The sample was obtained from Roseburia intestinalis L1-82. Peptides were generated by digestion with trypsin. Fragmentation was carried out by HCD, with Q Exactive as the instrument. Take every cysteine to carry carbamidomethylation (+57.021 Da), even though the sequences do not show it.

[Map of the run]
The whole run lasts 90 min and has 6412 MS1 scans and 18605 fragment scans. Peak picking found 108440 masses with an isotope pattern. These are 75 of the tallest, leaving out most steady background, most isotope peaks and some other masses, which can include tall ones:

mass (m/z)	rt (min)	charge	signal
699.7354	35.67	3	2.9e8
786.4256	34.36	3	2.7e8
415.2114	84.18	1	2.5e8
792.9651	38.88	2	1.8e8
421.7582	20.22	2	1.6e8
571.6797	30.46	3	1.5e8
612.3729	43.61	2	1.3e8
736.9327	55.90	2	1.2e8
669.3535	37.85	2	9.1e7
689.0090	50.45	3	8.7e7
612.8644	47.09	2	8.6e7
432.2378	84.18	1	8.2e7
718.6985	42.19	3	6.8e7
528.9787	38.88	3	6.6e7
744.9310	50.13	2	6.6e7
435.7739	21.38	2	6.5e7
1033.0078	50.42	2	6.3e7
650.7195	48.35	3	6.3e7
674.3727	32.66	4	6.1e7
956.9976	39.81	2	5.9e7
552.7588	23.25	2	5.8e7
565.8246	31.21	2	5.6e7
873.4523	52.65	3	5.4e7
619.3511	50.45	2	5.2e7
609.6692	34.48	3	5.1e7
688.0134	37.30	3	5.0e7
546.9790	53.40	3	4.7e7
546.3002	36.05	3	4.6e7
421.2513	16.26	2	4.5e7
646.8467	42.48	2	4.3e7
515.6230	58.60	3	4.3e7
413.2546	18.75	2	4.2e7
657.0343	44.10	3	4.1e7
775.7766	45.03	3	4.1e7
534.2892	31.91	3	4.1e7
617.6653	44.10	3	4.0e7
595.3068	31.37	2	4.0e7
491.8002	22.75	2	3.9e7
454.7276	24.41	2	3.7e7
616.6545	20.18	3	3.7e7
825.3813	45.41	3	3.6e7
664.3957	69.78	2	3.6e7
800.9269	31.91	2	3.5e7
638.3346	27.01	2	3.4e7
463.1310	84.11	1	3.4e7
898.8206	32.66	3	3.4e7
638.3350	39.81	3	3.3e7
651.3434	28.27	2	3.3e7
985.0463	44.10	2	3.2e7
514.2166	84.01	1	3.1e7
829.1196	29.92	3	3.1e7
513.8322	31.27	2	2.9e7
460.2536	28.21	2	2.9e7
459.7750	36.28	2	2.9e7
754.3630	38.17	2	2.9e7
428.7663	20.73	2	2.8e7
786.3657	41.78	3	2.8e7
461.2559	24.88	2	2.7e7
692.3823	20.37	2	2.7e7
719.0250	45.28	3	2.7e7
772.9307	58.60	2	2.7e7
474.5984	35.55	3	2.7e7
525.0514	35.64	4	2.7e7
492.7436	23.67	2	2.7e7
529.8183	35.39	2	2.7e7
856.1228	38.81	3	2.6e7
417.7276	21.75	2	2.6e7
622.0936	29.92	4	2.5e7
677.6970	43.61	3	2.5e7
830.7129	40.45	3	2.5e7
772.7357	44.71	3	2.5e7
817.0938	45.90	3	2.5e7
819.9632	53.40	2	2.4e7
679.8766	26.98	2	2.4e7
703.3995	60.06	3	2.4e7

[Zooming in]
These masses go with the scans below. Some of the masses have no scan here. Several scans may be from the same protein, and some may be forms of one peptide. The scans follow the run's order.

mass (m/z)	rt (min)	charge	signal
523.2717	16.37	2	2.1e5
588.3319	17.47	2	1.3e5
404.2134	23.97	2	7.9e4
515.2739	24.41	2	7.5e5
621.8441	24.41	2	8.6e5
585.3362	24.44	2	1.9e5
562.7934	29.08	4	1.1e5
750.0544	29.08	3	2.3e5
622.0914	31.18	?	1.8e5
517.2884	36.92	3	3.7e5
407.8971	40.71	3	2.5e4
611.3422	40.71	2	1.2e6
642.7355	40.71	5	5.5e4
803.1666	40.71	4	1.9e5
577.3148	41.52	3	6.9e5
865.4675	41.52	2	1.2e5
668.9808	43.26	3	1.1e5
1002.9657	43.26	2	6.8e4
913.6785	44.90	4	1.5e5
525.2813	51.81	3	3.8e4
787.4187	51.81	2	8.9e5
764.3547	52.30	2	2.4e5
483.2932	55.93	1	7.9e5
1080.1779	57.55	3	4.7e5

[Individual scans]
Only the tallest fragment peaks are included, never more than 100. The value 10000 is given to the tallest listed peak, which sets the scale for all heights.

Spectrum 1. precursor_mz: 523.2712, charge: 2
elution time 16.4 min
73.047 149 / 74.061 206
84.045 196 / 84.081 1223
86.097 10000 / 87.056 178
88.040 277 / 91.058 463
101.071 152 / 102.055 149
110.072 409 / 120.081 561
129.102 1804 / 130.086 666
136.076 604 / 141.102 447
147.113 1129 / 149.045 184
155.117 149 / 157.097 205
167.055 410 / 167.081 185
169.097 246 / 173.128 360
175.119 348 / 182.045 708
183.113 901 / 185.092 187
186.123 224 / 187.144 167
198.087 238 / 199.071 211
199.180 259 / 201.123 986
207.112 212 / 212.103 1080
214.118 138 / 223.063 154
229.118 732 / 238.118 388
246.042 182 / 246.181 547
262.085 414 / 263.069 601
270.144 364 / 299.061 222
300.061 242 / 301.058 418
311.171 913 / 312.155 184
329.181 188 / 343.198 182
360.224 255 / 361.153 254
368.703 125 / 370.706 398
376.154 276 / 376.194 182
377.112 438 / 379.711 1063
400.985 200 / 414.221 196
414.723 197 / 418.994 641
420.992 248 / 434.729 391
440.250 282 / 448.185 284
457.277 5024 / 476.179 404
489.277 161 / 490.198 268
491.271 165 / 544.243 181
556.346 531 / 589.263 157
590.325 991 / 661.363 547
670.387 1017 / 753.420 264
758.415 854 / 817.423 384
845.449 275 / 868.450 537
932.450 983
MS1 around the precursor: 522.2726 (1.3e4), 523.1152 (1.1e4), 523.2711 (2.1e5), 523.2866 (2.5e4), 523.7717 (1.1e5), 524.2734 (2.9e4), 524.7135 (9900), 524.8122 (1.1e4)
Peak assignments: 147.11 [y1] | 246.18 [y2] | 360.22 [y3] | 457.28 [y4] | 556.35 [y5] | 670.39 [y6] | 817.42 [y7] | 932.45 [y8] | 229.12 [b2] | 376.15 [b3] | 490.20 [b4] | 589.26 [b5] | 129.10 [y1-H2O] | 130.09 [y1-NH3] | 343.20 [y3-NH3] | 440.25 [y4-NH3] | 753.42 [y7-CH4SO] | 868.45 [y8-CH4SO] | 312.16 [b3-CH4SO] | 201.12 [a2] | 491.27 [precursor-CH4SO²⁺] | 186.12 [internal-NV-CO] | 212.10 [internal-PN] | 214.12 [internal-NV] | 262.09 [internal-M(ox)N] | 263.07 [internal-DM(ox)] | 311.17 [internal-NVP] | 361.15 [internal-M(ox)NV] | 377.11 [internal-DM(ox)N] | 476.18 [internal-DM(ox)NV] | 84.08 [immonium K-NH3] | 86.10 [immonium L/I] | 87.06 [immonium N] | 88.04 [immonium D]
Suggested sequence: IDM(ox)NVPNVK
Posterior probability: 0.99
Probable second peptide in the scan: LSSPATLNSR [z=2] - 175.12 [y1] | 376.19 [y3] | 489.28 [y4] | 590.33 [y5] | 661.36 [y6] | 758.42 [y7] | 845.45 [y8]

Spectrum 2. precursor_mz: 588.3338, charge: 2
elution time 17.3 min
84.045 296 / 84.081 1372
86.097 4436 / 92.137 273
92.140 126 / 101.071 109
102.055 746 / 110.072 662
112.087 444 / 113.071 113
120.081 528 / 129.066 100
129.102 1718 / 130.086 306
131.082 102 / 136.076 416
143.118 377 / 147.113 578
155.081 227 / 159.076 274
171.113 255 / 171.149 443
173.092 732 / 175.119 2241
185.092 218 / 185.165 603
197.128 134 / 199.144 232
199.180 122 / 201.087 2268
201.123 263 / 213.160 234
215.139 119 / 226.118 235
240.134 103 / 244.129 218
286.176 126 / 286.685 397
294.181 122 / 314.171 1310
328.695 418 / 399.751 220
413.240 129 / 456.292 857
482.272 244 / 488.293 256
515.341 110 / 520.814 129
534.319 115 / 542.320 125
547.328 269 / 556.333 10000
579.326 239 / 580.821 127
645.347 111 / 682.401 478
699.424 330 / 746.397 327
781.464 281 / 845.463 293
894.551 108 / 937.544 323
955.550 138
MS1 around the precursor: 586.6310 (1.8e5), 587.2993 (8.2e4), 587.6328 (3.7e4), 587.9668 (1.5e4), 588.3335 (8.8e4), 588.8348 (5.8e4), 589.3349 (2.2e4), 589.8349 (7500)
Peak assignments: 175.12 [y1] | 515.34 [y4] | 488.29 [y8²⁺] | 201.09 [b2] | 314.17 [b3] | 413.24 [b4] | 645.35 [y5-NH3] | 699.42 [y6-CH4SO] | 746.40 [y6-NH3] | 845.46 [y7-NH3] | 456.29 [y8-CH4SO²⁺] | 937.54 [b9-CH4SO] | 173.09 [a2] | 286.18 [a3] | 556.33 [precursor-CH4SO²⁺] | 579.33 [precursor-H2O²⁺] | 84.05 [immonium E-H2O] | 86.10 [immonium L/I] | 102.06 [immonium E] | 112.09 [immonium R-NH3]
Suggested sequence: AEIVTM(ox)ALRR
Posterior probability: 0.99

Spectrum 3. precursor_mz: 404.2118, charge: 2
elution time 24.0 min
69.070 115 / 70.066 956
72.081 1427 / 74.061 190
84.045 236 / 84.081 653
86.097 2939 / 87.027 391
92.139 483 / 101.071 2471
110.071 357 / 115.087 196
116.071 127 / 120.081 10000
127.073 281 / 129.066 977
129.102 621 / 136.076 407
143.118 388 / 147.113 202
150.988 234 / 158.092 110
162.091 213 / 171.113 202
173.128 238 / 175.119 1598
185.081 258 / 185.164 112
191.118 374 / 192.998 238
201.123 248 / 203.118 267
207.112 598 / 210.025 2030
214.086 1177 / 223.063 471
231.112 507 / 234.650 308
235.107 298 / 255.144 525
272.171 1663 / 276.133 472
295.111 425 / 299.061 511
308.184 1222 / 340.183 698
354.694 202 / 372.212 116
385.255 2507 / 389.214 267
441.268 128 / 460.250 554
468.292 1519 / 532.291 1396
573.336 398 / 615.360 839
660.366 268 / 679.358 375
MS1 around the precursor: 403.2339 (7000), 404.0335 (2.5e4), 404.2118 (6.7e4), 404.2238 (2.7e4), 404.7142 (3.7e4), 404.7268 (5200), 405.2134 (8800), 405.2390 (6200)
Peak assignments: 175.12 [y1] | 272.17 [y2] | 385.26 [y3] | 532.29 [y4] | 679.36 [y5] | 340.18 [y5²⁺] | 129.07 [b2] | 276.13 [b3] | 158.09 [y1-NH3] | 255.14 [y2-NH3] | 468.29 [y4-CH4SO] | 615.36 [y5-CH4SO] | 308.18 [y5-CH4SO²⁺] | 101.07 [a2] | 372.21 [precursor-CH4SO²⁺] | 295.11 [internal-FM(ox)] | 70.07 [immonium P] | 86.10 [immonium L/I] | 120.08 [immonium F]
Suggested sequence: GAFM(ox)LPR
Posterior probability: 0.99
Probable second peptide in the scan: FSLAVDR [z=2] - 235.11 [b2] | 389.21 [y3] | 460.25 [y4] | 573.34 [y5] | 660.37 [y6]

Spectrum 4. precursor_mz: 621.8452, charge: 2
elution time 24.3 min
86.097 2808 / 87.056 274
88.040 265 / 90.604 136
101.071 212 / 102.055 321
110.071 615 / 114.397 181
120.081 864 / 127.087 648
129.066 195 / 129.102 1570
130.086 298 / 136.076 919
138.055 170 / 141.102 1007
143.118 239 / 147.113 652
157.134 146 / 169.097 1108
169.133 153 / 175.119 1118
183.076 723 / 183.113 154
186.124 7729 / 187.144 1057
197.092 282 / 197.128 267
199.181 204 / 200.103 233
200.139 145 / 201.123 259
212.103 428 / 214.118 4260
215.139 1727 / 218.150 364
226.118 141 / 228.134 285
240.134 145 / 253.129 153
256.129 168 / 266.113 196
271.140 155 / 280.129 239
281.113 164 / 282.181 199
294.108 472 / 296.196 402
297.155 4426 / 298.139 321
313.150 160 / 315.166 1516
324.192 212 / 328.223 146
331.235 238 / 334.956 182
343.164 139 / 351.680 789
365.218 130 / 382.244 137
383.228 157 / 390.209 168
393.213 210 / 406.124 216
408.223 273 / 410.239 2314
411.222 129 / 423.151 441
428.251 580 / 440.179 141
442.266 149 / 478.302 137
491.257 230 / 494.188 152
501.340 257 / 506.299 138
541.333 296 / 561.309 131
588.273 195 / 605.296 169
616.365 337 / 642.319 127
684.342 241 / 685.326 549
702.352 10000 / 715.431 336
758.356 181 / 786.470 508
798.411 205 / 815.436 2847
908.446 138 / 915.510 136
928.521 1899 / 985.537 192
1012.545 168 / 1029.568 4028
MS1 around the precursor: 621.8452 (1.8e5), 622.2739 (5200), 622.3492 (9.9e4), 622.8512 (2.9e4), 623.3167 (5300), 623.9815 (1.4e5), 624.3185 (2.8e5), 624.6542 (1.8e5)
Peak assignments: 175.12 [y1] | 390.21 [y4] | 491.26 [y5] | 605.30 [y6] | 702.35 [y7] | 351.68 [y7²⁺] | 815.44 [y8] | 408.22 [y8²⁺] | 928.52 [y9] | 1029.57 [y10] | 214.12 [b2] | 315.17 [b3] | 428.25 [b4] | 541.33 [b5] | 588.27 [y6-NH3] | 684.34 [y7-H2O] | 685.33 [y7-NH3] | 343.16 [y7-NH3²⁺] | 798.41 [y8-NH3] | 1012.55 [y10-NH3] | 197.09 [b2-NH3] | 297.16 [b3-H2O] | 298.14 [b3-NH3] | 410.24 [b4-H2O] | 411.22 [b4-NH3] | 87.06 [a1] | 186.12 [a2] | 101.07 [internal-GA-CO] | 129.07 [internal-GA] | 183.11 [internal-VT-H2O] | 187.14 [internal-TL-CO] | 197.13 [internal-TL-H2O] | 201.12 [internal-VT] | 212.10 [internal-PN] | 215.14 [internal-TL] | 313.15 [internal-PNT] | 328.22 [internal-TLL] | 86.10 [immonium L/I]
Suggested sequence: NVTLLPNTSGAR
Posterior probability: 0.99

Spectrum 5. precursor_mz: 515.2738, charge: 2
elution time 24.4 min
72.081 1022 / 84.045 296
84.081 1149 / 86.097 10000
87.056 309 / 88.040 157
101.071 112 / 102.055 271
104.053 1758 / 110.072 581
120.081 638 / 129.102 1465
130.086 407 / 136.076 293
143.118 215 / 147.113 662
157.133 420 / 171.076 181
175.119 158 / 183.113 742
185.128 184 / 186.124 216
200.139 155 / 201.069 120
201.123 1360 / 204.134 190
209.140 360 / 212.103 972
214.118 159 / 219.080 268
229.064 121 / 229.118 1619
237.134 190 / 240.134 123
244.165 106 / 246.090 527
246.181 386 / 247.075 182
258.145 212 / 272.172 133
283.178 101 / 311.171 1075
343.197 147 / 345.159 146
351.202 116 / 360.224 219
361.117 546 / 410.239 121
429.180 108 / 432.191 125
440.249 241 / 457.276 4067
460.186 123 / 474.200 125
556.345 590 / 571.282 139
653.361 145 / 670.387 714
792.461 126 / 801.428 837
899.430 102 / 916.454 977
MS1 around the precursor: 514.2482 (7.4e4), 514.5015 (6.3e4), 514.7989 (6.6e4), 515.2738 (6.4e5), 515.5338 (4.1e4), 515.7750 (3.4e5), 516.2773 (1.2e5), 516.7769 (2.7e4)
Relative to scan 1, the neutral mass is about 15.99 Da lighter. Recurring here: scan 1's b2, y1, y2, y3, y4, y5 and y6. Moved by the same mass: scan 1's b4 to 474.20, y7 to 801.43, y8 to 916.45.
Peak assignments: 147.11 [y1] | 246.18 [y2] | 360.22 [y3] | 457.28 [y4] | 556.35 [y5] | 670.39 [y6] | 801.43 [y7] | 916.45 [y8] | 229.12 [b2] | 474.20 [b4] | 129.10 [y1-H2O] | 130.09 [y1-NH3] | 343.20 [y3-NH3] | 440.25 [y4-NH3] | 653.36 [y6-NH3] | 899.43 [y8-NH3] | 201.12 [a2] | 186.12 [internal-NV-CO] | 212.10 [internal-PN] | 214.12 [internal-NV] | 219.08 [internal-DM-CO] | 246.09 [internal-MN] | 247.08 [internal-DM] | 311.17 [internal-NVP] | 345.16 [internal-MNV] | 361.12 [internal-DMN] | 410.24 [internal-VPNV] | 460.19 [internal-DMNV] | 72.08 [immonium V] | 84.08 [immonium K-NH3] | 86.10 [immonium L/I] | 87.06 [immonium N] | 88.04 [immonium D] | 104.05 [immonium M]
Suggested sequence: IDMNVPNVK
Posterior probability: 0.99

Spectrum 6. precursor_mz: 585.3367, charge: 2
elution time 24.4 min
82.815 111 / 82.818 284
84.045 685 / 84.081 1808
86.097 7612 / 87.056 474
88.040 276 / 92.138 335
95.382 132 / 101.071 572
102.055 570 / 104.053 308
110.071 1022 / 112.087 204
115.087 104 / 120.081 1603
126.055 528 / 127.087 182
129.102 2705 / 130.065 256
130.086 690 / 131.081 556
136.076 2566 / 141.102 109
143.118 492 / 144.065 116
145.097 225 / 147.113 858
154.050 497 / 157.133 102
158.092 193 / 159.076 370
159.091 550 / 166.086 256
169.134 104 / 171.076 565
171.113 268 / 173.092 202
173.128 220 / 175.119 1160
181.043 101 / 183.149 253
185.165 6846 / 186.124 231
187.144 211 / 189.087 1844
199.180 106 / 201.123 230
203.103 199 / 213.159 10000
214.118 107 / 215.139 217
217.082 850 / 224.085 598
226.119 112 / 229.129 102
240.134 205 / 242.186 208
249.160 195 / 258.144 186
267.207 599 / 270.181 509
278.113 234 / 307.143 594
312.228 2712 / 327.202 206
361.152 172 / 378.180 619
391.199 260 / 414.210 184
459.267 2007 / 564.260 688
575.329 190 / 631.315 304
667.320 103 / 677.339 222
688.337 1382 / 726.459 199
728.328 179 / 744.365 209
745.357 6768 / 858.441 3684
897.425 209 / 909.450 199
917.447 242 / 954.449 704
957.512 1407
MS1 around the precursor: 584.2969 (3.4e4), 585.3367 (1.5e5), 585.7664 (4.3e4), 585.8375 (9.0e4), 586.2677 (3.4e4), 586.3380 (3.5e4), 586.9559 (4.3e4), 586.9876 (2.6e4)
Peak assignments: 175.12 [y1] | 459.27 [y5] | 631.32 [y7] | 688.34 [y8] | 745.36 [y9] | 858.44 [y10] | 957.51 [y11] | 213.16 [b2] | 312.23 [b3] | 158.09 [y1-NH3] | 229.13 [y2-NH3] | 728.33 [y9-NH3] | 185.17 [a2] | 143.12 [internal-IG-CO] | 171.11 [internal-IG] | 214.12 [internal-GGV] | 270.18 [internal-VIG] | 327.20 [internal-VIGG] | 86.10 [immonium L/I] | 88.04 [immonium D] | 112.09 [immonium R-NH3]
Suggested sequence: VLVIGGGDGGVAR
Posterior probability: 0.99

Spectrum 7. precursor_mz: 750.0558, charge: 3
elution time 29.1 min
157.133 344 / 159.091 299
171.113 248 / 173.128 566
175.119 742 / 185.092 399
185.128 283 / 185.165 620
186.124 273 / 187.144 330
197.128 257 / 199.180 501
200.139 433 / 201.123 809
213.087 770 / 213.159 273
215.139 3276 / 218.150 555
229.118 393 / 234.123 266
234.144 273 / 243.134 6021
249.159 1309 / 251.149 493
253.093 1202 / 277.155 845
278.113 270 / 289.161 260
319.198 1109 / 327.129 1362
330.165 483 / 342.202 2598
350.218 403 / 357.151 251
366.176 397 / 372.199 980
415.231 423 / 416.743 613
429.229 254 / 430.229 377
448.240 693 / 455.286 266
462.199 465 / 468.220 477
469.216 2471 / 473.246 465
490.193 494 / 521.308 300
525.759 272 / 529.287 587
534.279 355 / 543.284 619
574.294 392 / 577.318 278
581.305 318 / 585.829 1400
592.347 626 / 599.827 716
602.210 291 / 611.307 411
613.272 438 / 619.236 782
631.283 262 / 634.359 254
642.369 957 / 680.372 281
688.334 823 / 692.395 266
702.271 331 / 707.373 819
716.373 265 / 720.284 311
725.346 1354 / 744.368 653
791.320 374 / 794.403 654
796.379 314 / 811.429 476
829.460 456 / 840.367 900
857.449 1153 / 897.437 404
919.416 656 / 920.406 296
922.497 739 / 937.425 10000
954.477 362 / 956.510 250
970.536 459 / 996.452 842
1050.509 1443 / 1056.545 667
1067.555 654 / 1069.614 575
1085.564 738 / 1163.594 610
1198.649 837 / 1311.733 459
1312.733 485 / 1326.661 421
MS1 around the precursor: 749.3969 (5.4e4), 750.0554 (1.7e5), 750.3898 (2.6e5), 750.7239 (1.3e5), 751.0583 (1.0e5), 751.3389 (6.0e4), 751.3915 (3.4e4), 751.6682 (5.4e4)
Peak assignments: 218.15 [y2] | 319.20 [y3] | 448.24 [y4] | 611.31 [y5] | 725.35 [y6] | 840.37 [y7] | 937.43 [y8] | 469.22 [y8²⁺] | 1050.51 [y9] | 525.76 [y9²⁺] | 1163.59 [y10] | 1326.66 [y11] | 897.44 [y15²⁺] | 243.13 [b2] | 342.20 [b3] | 455.29 [b4] | 592.35 [b5] | 707.37 [b6] | 794.40 [b7] | 922.50 [b8] | 1085.56 [b9] | 543.28 [b9²⁺] | 1198.65 [b10] | 599.83 [b10²⁺] | 1311.73 [b11] | 200.14 [y2-H2O] | 201.12 [y2-NH3] | 430.23 [y4-H2O] | 919.42 [y8-H2O] | 920.41 [y8-NH3] | 1067.56 [b9-H2O] | 534.28 [b9-H2O²⁺] | 215.14 [a2] | 185.09 [internal-PD-CO] | 185.17 [internal-VI-CO] | 213.09 [internal-PD] | 213.16 [internal-VI] | 229.12 [internal-EV] | 249.16 [internal-YL-CO] | 251.15 [internal-IH] | 253.09 [internal-HD] | 277.16 [internal-YL] | 278.11 [internal-NY] | 327.13 [internal-PDN] | 350.22 [internal-VIH] | 366.18 [internal-IHD] | 468.22 [internal-HDSK] | 490.19 [internal-PDNY] | 619.24 [internal-PDNYE] | 720.28 [internal-PDNYET] | 1312.73 [b11 iso1]
Suggested sequence: IEVIHDSKYLLPDNYETAK
Posterior probability: 0.99

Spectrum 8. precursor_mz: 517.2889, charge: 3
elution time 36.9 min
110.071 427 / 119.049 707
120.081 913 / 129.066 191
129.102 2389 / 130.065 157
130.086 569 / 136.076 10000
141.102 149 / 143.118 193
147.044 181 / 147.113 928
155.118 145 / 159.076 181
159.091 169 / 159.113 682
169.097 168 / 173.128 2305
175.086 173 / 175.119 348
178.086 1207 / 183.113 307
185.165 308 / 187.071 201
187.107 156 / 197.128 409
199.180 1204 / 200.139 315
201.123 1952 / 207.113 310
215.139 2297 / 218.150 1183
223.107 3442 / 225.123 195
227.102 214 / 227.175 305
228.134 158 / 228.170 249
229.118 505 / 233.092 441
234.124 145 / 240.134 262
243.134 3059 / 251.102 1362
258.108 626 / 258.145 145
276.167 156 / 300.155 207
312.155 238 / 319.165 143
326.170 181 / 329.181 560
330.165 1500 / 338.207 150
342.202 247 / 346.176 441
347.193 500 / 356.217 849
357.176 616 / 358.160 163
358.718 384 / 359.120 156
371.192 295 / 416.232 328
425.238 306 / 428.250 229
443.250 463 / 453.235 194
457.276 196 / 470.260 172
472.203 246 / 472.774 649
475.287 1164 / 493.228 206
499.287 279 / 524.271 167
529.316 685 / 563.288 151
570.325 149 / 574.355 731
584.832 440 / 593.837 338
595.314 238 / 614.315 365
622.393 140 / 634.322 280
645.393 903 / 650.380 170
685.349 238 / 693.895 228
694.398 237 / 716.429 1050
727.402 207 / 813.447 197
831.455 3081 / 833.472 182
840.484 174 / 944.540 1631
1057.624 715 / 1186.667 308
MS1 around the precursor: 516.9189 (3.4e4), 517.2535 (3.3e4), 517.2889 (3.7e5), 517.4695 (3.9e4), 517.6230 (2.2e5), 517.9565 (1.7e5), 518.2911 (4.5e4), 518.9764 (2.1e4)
Peak assignments: 147.11 [y1] | 218.15 [y2] | 347.19 [y3] | 475.29 [y4] | 574.36 [y5] | 645.39 [y6] | 716.43 [y7] | 358.72 [y7²⁺] | 831.46 [y8] | 416.23 [y8²⁺] | 944.54 [y9] | 472.77 [y9²⁺] | 1057.62 [y10] | 529.32 [y10²⁺] | 1186.67 [y11] | 593.84 [y11²⁺] | 650.38 [y12²⁺] | 693.90 [y13²⁺] | 251.10 [b2] | 493.23 [b4] | 129.10 [y1-H2O] | 130.09 [y1-NH3] | 200.14 [y2-H2O] | 201.12 [y2-NH3] | 329.18 [y3-H2O] | 330.17 [y3-NH3] | 457.28 [y4-H2O] | 813.45 [y8-H2O] | 584.83 [y11-H2O²⁺] | 233.09 [b2-H2O] | 346.18 [b3-H2O] | 223.11 [a2] | 159.08 [internal-DA-CO] | 187.07 [internal-DA] | 199.18 [internal-LI-CO] | 215.14 [internal-LE-CO] | 225.12 [internal-LE-H2O] | 227.18 [internal-LI] | 228.17 [internal-VK] | 229.12 [internal-ID] | 240.13 [internal-KE-H2O] | 243.13 [internal-LE] | 258.11 [internal-DAA] | 258.15 [internal-KE] | 300.16 [internal-IDA] | 338.21 [internal-LEL-H2O] | 342.20 [internal-LID] | 356.22 [internal-LEL] | 357.18 [internal-DAAV] | 371.19 [internal-IDAA] | 428.25 [internal-AVKE] | 443.25 [internal-SLEL] | 136.08 [immonium Y] | 694.40 [y13²⁺ iso1]
Suggested sequence: YSLELIDAAVKEAK
Posterior probability: 0.99

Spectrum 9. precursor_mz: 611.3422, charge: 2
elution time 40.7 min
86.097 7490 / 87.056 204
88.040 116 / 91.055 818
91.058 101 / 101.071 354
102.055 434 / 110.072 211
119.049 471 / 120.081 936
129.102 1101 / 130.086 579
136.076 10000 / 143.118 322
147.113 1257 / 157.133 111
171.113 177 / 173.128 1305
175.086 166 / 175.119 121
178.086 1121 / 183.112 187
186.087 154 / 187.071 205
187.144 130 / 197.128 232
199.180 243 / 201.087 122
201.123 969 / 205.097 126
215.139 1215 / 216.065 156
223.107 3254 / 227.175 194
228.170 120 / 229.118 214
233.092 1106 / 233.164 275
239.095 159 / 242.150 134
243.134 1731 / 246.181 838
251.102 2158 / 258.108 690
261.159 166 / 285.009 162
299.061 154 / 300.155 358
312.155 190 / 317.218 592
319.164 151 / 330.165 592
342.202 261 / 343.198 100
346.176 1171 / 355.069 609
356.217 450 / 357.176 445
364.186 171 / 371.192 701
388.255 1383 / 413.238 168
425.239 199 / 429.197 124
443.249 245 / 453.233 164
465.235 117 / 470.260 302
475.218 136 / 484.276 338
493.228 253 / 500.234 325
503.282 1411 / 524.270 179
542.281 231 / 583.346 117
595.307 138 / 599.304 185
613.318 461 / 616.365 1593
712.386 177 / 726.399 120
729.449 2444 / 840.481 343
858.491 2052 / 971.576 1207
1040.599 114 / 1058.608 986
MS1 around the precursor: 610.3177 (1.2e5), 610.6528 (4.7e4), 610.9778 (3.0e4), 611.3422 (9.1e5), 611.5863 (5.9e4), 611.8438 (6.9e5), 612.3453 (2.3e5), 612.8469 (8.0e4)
Relative to scan 8, this peptide measures about 328.18 Da lighter. Recurring here: scan 8's b2, b4 and y1. Shifted by that mass: scan 8's y5 to 246.18 (y2 here), y6 to 317.22 (y3 here), y7 to 388.26 (y4 here), y8 to 503.28 (y5 here), y9 to 616.37 (y6 here).
Peak assignments: 147.11 [y1] | 246.18 [y2] | 317.22 [y3] | 388.26 [y4] | 503.28 [y5] | 616.37 [y6] | 729.45 [y7] | 858.49 [y8] | 971.58 [y9] | 1058.61 [y10] | 251.10 [b2] | 364.19 [b3] | 493.23 [b4] | 129.10 [y1-H2O] | 130.09 [y1-NH3] | 228.17 [y2-H2O] | 840.48 [y8-H2O] | 1040.60 [y10-H2O] | 233.09 [b2-H2O] | 346.18 [b3-H2O] | 475.22 [b4-H2O] | 223.11 [a2] | 465.24 [a4] | 143.12 [internal-AV-CO] | 171.11 [internal-AV] | 173.13 [internal-SL-CO] | 183.11 [internal-SL-H2O] | 187.07 [internal-DA] | 199.18 [internal-LI-CO] | 201.12 [internal-SL] | 215.14 [internal-LE-CO] | 227.18 [internal-LI] | 229.12 [internal-ID] | 242.15 [internal-AAV] | 243.13 [internal-LE] | 258.11 [internal-DAA] | 300.16 [internal-IDA] | 312.16 [internal-SLE-H2O] | 330.17 [internal-SLE] | 342.20 [internal-LID] | 356.22 [internal-LEL] | 357.18 [internal-DAAV] | 371.19 [internal-IDAA] | 413.24 [internal-LIDA] | 443.25 [internal-SLEL] | 86.10 [immonium L/I] | 88.04 [immonium D] | 102.06 [immonium E] | 136.08 [immonium Y]
Suggested sequence: YSLELIDAAVK
Posterior probability: 0.99

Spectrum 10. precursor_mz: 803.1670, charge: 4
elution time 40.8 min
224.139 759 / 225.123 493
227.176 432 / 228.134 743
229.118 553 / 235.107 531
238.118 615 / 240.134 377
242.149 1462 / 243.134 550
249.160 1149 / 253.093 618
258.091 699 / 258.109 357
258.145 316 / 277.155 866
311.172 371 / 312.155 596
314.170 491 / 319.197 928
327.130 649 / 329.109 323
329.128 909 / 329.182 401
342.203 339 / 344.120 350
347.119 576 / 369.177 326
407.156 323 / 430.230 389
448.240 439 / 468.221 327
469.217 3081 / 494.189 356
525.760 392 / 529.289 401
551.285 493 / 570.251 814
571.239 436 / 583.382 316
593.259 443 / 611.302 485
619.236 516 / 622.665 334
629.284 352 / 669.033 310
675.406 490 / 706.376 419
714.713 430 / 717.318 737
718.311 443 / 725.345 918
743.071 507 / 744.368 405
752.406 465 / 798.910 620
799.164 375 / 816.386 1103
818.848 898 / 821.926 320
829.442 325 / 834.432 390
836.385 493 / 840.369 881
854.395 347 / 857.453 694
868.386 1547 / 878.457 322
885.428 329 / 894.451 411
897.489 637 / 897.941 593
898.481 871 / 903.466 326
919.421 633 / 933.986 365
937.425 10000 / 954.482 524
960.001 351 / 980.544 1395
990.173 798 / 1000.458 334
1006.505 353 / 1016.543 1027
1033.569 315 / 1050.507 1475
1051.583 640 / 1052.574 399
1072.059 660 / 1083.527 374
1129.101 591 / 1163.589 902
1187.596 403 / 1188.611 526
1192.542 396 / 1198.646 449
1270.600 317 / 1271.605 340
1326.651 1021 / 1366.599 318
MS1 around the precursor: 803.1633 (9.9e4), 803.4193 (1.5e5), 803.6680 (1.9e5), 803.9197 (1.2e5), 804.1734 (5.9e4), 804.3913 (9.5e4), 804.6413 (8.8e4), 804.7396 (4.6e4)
Against scan 7, this peptide measures about 961.49 Da heavier. Shared peaks include that scan's y6, y7, y8, y8²⁺, y9, y9²⁺, y10 and y11.
Peak assignments: 319.20 [y3] | 448.24 [y4] | 611.30 [y5] | 725.35 [y6] | 840.37 [y7] | 937.43 [y8] | 469.22 [y8²⁺] | 1050.51 [y9] | 525.76 [y9²⁺] | 1163.59 [y10] | 1326.65 [y11] | 1188.61 [y20²⁺] | 990.17 [y26³⁺] | 242.15 [b2] | 329.18 [b3] | 878.46 [b16²⁺] | 430.23 [y4-H2O] | 919.42 [y8-H2O] | 224.14 [b2-H2O] | 225.12 [b2-NH3] | 311.17 [b3-H2O] | 312.16 [b3-NH3] | 369.18 [b4-NH3] | 570.25 [b6-H2O] | 571.24 [b6-NH3] | 717.32 [b7-H2O] | 718.31 [b7-NH3] | 816.39 [b8-H2O] | 529.29 [b10-H2O²⁺] | 1187.60 [b11-NH3] | 933.99 [b17-NH3²⁺] | 1072.06 [b19-NH3²⁺] | 798.91 [precursor-NH3⁴⁺] | 227.18 [internal-LL] | 229.12 [internal-EV] | 240.13 [internal-ISG-H2O] | 243.13 [internal-IE] | 249.16 [internal-YL-CO] | 253.09 [internal-HD] | 258.15 [internal-ISG] | 277.16 [internal-YL] | 327.13 [internal-PDN] | 342.20 [internal-IEV] | 347.12 [internal-SGSD] | 407.16 [internal-NYE] | 468.22 [internal-HDSK] | 619.24 [internal-PDNYE] | 799.16 [precursor-NH3⁴⁺ iso1]
Suggested sequence: QISGSDFVKIEVIHDSKYLLPDNYETAK
Posterior probability: 0.90

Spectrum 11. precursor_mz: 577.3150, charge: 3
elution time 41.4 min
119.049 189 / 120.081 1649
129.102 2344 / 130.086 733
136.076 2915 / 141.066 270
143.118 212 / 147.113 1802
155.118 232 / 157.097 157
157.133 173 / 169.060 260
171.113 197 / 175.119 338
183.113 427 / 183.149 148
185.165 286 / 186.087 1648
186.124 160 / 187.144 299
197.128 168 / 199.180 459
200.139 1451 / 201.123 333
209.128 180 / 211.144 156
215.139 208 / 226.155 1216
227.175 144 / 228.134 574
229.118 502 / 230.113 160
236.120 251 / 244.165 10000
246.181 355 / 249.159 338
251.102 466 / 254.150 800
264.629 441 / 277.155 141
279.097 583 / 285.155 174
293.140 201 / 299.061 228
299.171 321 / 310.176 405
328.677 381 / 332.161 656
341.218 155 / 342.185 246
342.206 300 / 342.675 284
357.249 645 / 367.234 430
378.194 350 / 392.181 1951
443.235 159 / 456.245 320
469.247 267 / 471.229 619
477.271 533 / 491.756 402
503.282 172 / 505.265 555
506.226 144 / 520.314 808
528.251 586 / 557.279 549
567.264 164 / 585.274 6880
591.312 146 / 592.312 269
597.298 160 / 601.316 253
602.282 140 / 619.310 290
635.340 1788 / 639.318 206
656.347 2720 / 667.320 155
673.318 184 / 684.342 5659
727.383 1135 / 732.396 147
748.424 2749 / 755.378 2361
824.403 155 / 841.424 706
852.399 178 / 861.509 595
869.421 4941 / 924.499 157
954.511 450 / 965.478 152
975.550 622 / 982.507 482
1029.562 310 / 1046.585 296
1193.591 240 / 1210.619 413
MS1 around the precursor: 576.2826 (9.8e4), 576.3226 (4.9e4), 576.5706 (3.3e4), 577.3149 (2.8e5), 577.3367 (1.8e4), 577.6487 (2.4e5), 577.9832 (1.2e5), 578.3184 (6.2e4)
Peak assignments: 147.11 [y1] | 244.17 [y2] | 357.25 [y3] | 520.31 [y4] | 635.34 [y5] | 748.42 [y6] | 861.51 [y7] | 975.55 [y8] | 1046.59 [y9] | 342.19 [b3] | 471.23 [b4] | 236.12 [b4²⁺] | 528.25 [b5] | 264.63 [b5²⁺] | 585.27 [b6] | 293.14 [b6²⁺] | 684.34 [b7] | 342.68 [b7²⁺] | 755.38 [b8] | 378.19 [b8²⁺] | 869.42 [b9] | 982.51 [b10] | 491.76 [b10²⁺] | 1210.62 [b12] | 129.10 [y1-H2O] | 130.09 [y1-NH3] | 226.16 [y2-H2O] | 503.28 [y4-NH3] | 1029.56 [y9-NH3] | 567.26 [b6-H2O] | 667.32 [b7-NH3] | 852.40 [b9-NH3] | 965.48 [b10-NH3] | 1193.59 [b12-NH3] | 597.30 [b12-NH3²⁺] | 443.24 [a4] | 557.28 [a6] | 656.35 [a7] | 727.38 [a8] | 841.42 [a9] | 954.51 [a10] | 143.12 [internal-VA-CO] | 157.10 [internal-GV] | 171.11 [internal-VA] | 183.15 [internal-IP-CO] | 186.09 [internal-AN] | 199.18 [internal-IL-CO] | 200.14 [internal-NI-CO] | 201.12 [internal-LD-CO] | 211.14 [internal-IP] | 227.18 [internal-IL] | 228.13 [internal-NI] | 229.12 [internal-LD] | 249.16 [internal-YI-CO] | 251.10 [internal-DY-CO] | 277.16 [internal-YI] | 279.10 [internal-DY] | 285.16 [internal-VAN] | 299.17 [internal-ANI] | 341.22 [internal-NIL] | 392.18 [internal-LDY] | 456.25 [internal-NILD] | 505.27 [internal-ILDY] | 136.08 [immonium Y]
Suggested sequence: RANEGGVANILDYIPK
Posterior probability: 0.99

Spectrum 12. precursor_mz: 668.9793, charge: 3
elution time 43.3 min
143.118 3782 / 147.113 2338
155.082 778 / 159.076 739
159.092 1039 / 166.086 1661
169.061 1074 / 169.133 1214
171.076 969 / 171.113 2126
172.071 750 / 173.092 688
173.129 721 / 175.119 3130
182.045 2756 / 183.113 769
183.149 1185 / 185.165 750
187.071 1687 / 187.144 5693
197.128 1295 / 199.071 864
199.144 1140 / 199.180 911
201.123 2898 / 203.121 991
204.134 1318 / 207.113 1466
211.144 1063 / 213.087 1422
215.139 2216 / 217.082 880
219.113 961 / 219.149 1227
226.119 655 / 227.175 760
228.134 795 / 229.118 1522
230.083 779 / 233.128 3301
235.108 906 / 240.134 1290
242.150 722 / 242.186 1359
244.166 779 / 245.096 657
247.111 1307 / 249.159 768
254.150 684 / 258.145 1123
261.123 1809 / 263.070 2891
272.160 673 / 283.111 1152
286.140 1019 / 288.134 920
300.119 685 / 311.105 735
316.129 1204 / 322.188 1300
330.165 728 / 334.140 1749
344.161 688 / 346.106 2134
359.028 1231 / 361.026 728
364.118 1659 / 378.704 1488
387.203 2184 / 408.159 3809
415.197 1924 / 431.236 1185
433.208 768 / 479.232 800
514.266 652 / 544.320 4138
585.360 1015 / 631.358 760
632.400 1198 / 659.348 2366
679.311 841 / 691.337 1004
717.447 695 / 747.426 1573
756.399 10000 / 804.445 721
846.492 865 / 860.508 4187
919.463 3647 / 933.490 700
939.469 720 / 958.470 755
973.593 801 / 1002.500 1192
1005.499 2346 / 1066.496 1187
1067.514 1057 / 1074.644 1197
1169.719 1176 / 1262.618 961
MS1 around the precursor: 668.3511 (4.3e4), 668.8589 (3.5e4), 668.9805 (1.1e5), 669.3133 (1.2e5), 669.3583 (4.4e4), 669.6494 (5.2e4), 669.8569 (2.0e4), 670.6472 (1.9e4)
Peak assignments: 175.12 [y1] | 431.24 [y4] | 544.32 [y5] | 659.35 [y6] | 756.40 [y7] | 378.70 [y7²⁺] | 919.46 [y8] | 1066.50 [y9] | 187.07 [b2] | 334.14 [b3] | 433.21 [b4] | 679.31 [b6] | 1002.50 [y9-CH4SO] | 1262.62 [y11-CH4SO] | 169.06 [b2-H2O] | 316.13 [b3-H2O] | 415.20 [b4-H2O] | 514.27 [b5-H2O] | 159.08 [a2] | 344.16 [internal-VM(ox)P] | 408.16 [internal-M(ox)PY]
Suggested sequence: EGFVVM(ox)PYM(ox)YPDLNAAR
Posterior probability: 0.99

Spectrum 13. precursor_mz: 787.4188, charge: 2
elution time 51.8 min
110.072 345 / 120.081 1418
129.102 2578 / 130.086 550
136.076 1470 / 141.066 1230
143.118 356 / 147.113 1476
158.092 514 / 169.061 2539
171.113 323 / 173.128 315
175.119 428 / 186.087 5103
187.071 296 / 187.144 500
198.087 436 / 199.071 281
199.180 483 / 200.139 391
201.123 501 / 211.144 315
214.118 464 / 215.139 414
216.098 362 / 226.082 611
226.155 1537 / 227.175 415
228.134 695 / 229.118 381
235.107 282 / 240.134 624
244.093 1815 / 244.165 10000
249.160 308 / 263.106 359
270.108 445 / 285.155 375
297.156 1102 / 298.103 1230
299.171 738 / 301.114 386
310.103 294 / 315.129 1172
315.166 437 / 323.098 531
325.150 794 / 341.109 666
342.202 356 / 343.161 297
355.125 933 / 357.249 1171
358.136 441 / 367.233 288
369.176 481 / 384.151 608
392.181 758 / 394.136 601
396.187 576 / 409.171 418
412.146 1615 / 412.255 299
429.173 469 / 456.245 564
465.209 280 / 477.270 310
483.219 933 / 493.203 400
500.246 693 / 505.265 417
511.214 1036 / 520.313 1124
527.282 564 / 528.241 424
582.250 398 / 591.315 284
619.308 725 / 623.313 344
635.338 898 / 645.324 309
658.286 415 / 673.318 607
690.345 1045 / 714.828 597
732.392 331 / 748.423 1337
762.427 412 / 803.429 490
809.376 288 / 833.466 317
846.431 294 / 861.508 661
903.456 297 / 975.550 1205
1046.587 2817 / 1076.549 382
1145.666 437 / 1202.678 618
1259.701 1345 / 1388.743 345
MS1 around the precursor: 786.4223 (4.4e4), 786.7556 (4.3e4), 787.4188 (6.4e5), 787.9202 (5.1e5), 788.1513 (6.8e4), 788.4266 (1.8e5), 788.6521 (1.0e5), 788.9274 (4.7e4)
Against scan 11, the neutral mass is about 156.10 Da lighter. The peaks in common include that scan's y2, y3, y4, y5, y6, y7, y8 and y9. Shifted by that mass: scan 11's b3 to 186.09 (b2 here), b4 to 315.13 (b3 here), b6 to 429.17 (b5 here), b7 to 528.24 (b6 here).
Peak assignments: 147.11 [y1] | 244.17 [y2] | 357.25 [y3] | 520.31 [y4] | 635.34 [y5] | 748.42 [y6] | 861.51 [y7] | 975.55 [y8] | 1046.59 [y9] | 1145.67 [y10] | 1202.68 [y11] | 1259.70 [y12] | 1388.74 [y13] | 186.09 [b2] | 315.13 [b3] | 429.17 [b5] | 528.24 [b6] | 129.10 [y1-H2O] | 130.09 [y1-NH3] | 226.16 [y2-H2O] | 169.06 [b2-NH3] | 298.10 [b3-NH3] | 355.13 [b4-NH3] | 412.15 [b5-NH3] | 511.21 [b6-NH3] | 582.25 [b7-NH3] | 809.38 [b9-NH3] | 158.09 [a2] | 500.25 [a6] | 143.12 [internal-VA-CO] | 171.11 [internal-VA] | 187.07 [internal-EG] | 199.18 [internal-IL-CO] | 200.14 [internal-NI-CO] | 201.12 [internal-LD-CO] | 211.14 [internal-IP] | 214.12 [internal-GGV] | 216.10 [internal-NE-CO] | 226.08 [internal-NE-H2O] | 227.18 [internal-IL] | 228.13 [internal-NI] | 229.12 [internal-LD] | 244.09 [internal-NE] | 285.16 [internal-VAN] | 299.17 [internal-ANI] | 301.11 [internal-NEG] | 342.20 [internal-ILD] | 343.16 [internal-EGGV] | 358.14 [internal-NEGG] | 392.18 [internal-LDY] | 412.26 [internal-ANIL] | 456.25 [internal-NILD] | 505.27 [internal-ILDY] | 136.08 [immonium Y]
Suggested sequence: ANEGGVANILDYIPK
Posterior probability: 0.98

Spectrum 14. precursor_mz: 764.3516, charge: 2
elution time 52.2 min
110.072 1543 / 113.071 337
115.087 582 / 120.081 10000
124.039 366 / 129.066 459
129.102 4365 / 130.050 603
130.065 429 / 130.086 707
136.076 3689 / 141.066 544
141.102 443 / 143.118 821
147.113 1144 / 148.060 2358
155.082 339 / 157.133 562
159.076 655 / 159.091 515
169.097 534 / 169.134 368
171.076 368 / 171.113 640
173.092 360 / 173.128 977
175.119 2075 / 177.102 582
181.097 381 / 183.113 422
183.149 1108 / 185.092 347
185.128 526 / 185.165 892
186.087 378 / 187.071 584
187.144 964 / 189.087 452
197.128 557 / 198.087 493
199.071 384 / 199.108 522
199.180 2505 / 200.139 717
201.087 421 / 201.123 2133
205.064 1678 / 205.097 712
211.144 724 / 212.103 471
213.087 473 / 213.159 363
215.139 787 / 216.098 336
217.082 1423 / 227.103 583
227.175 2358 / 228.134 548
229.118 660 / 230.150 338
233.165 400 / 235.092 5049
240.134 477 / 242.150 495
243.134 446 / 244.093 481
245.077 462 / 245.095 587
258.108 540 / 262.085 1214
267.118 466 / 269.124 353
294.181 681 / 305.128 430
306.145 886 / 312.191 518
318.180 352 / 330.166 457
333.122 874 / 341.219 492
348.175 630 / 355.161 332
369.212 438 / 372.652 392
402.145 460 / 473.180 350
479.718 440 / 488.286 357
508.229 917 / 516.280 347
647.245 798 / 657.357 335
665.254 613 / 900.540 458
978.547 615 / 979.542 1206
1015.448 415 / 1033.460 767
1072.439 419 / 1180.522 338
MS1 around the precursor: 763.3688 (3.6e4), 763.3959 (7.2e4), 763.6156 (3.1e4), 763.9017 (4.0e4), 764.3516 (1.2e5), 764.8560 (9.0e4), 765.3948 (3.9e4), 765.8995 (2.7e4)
Peak assignments: 148.06 [y1] | 235.09 [y2] | 348.18 [y3] | 205.06 [b2] | 262.09 [b3] | 333.12 [b4] | 665.25 [b8] | 1033.46 [b12] | 1180.52 [b13] | 130.05 [y1-H2O] | 217.08 [y2-H2O] | 330.17 [y3-H2O] | 141.07 [b2-CH4SO] | 198.09 [b3-CH4SO] | 269.12 [b4-CH4SO] | 402.15 [b5-H2O] | 473.18 [b6-H2O] | 647.25 [b8-H2O] | 1015.45 [b12-H2O] | 305.13 [a4] | 186.09 [internal-GGA] | 216.10 [internal-GAS] | 294.18 [internal-PLT-H2O] | 306.15 [internal-TGF] | 312.19 [internal-PLT] | 318.18 [internal-GFL] | 369.21 [internal-PLTG] | 516.28 [internal-PLTGF] | 120.08 [immonium F]
Suggested sequence: M(ox)GGASASSPLTGFLSE
Posterior probability: 0.99

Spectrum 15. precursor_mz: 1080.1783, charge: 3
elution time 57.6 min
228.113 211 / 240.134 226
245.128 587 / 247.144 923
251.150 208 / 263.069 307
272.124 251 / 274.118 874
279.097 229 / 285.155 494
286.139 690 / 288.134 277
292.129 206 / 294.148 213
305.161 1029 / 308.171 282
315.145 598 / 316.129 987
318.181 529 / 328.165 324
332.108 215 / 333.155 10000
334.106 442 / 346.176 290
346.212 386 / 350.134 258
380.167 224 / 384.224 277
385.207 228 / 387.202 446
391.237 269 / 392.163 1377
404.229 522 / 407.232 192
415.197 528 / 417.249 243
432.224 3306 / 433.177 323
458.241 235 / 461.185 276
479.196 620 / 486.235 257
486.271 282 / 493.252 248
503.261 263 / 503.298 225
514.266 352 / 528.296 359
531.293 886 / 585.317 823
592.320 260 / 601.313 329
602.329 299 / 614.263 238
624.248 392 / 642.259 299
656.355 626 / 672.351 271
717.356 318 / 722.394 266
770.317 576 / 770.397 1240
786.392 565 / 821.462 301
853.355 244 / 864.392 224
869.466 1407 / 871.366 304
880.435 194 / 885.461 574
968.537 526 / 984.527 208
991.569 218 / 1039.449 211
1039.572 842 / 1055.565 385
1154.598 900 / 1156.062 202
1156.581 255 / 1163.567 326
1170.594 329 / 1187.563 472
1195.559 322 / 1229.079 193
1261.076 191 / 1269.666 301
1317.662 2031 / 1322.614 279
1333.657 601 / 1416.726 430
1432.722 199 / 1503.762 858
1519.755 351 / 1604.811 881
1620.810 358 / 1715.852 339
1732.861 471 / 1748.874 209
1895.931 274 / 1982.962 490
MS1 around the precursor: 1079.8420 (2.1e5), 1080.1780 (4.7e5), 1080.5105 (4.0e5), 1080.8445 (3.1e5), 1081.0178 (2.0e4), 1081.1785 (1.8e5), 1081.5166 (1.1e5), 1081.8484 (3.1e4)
Peak assignments: none made
Suggested sequence: unassigned
A peptide near this m/z would explain some peaks: NAFVVADM(ox)PFM(ox)SYQTSVYDAVVNAGHLMK [z=3] - 333.16 [b3] | 391.24 [y3] | 432.22 [b4] | 528.30 [y4] | 531.29 [b5] | 585.32 [y5] | 602.33 [b6] | 656.36 [y6] | 717.36 [b7] | 770.40 [y7] | 864.39 [b8] | 869.47 [y8] | 968.54 [y9] | 1039.57 [y10] | 1154.60 [y11] | 1317.66 [y12] | 1416.73 [y13] | 1503.76 [y14] | 1604.81 [y15] | 1732.86 [y16] | 1895.93 [y17] | 1982.96 [y18]

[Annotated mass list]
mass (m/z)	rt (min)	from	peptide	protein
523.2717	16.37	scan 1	IDM(ox)NVPNVK	cheC
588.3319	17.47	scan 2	AEIVTM(ox)ALRR	thiG
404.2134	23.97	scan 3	GAFM(ox)LPR	speE
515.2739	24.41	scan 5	IDMNVPNVK	cheC
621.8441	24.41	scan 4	NVTLLPNTSGAR	thiG
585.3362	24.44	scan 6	VLVIGGGDGGVAR	speE
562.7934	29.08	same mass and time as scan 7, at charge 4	IEVIHDSKYLLPDNYETAK	thiG
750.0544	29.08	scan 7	IEVIHDSKYLLPDNYETAK	thiG
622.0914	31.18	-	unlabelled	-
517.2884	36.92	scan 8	YSLELIDAAVKEAK	thiG
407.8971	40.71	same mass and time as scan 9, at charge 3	YSLELIDAAVK	thiG
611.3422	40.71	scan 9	YSLELIDAAVK	thiG
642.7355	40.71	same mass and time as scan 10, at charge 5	QISGSDFVKIEVIHDSKYLLPDNYETAK	thiG
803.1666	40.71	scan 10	QISGSDFVKIEVIHDSKYLLPDNYETAK	thiG
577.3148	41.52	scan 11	RANEGGVANILDYIPK	thiG
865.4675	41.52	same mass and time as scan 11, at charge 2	RANEGGVANILDYIPK	thiG
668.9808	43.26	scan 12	EGFVVM(ox)PYM(ox)YPDLNAAR	thiG
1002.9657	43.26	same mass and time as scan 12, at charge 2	EGFVVM(ox)PYM(ox)YPDLNAAR	thiG
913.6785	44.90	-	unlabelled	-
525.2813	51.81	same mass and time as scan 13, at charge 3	ANEGGVANILDYIPK	thiG
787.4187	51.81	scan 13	ANEGGVANILDYIPK	thiG
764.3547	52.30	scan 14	M(ox)GGASASSPLTGFLSE	thiG
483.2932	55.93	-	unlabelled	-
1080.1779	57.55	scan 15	unlabelled	-

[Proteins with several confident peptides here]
- Scans 2, 4, 7, 8, 9, 10, 11, 12, 13 and 14: 10 peptides of thiazole synthase (thiG, C7GCF1). These scans cover residues 27-77, 91-118, 126-142 and 244-259 of its 259 residues.
- Scans 3 and 6: 2 peptides of Polyamine aminopropyltransferase (speE, C7GAJ6). These scans cover residues 79-91 and 267-273 of its 287 residues.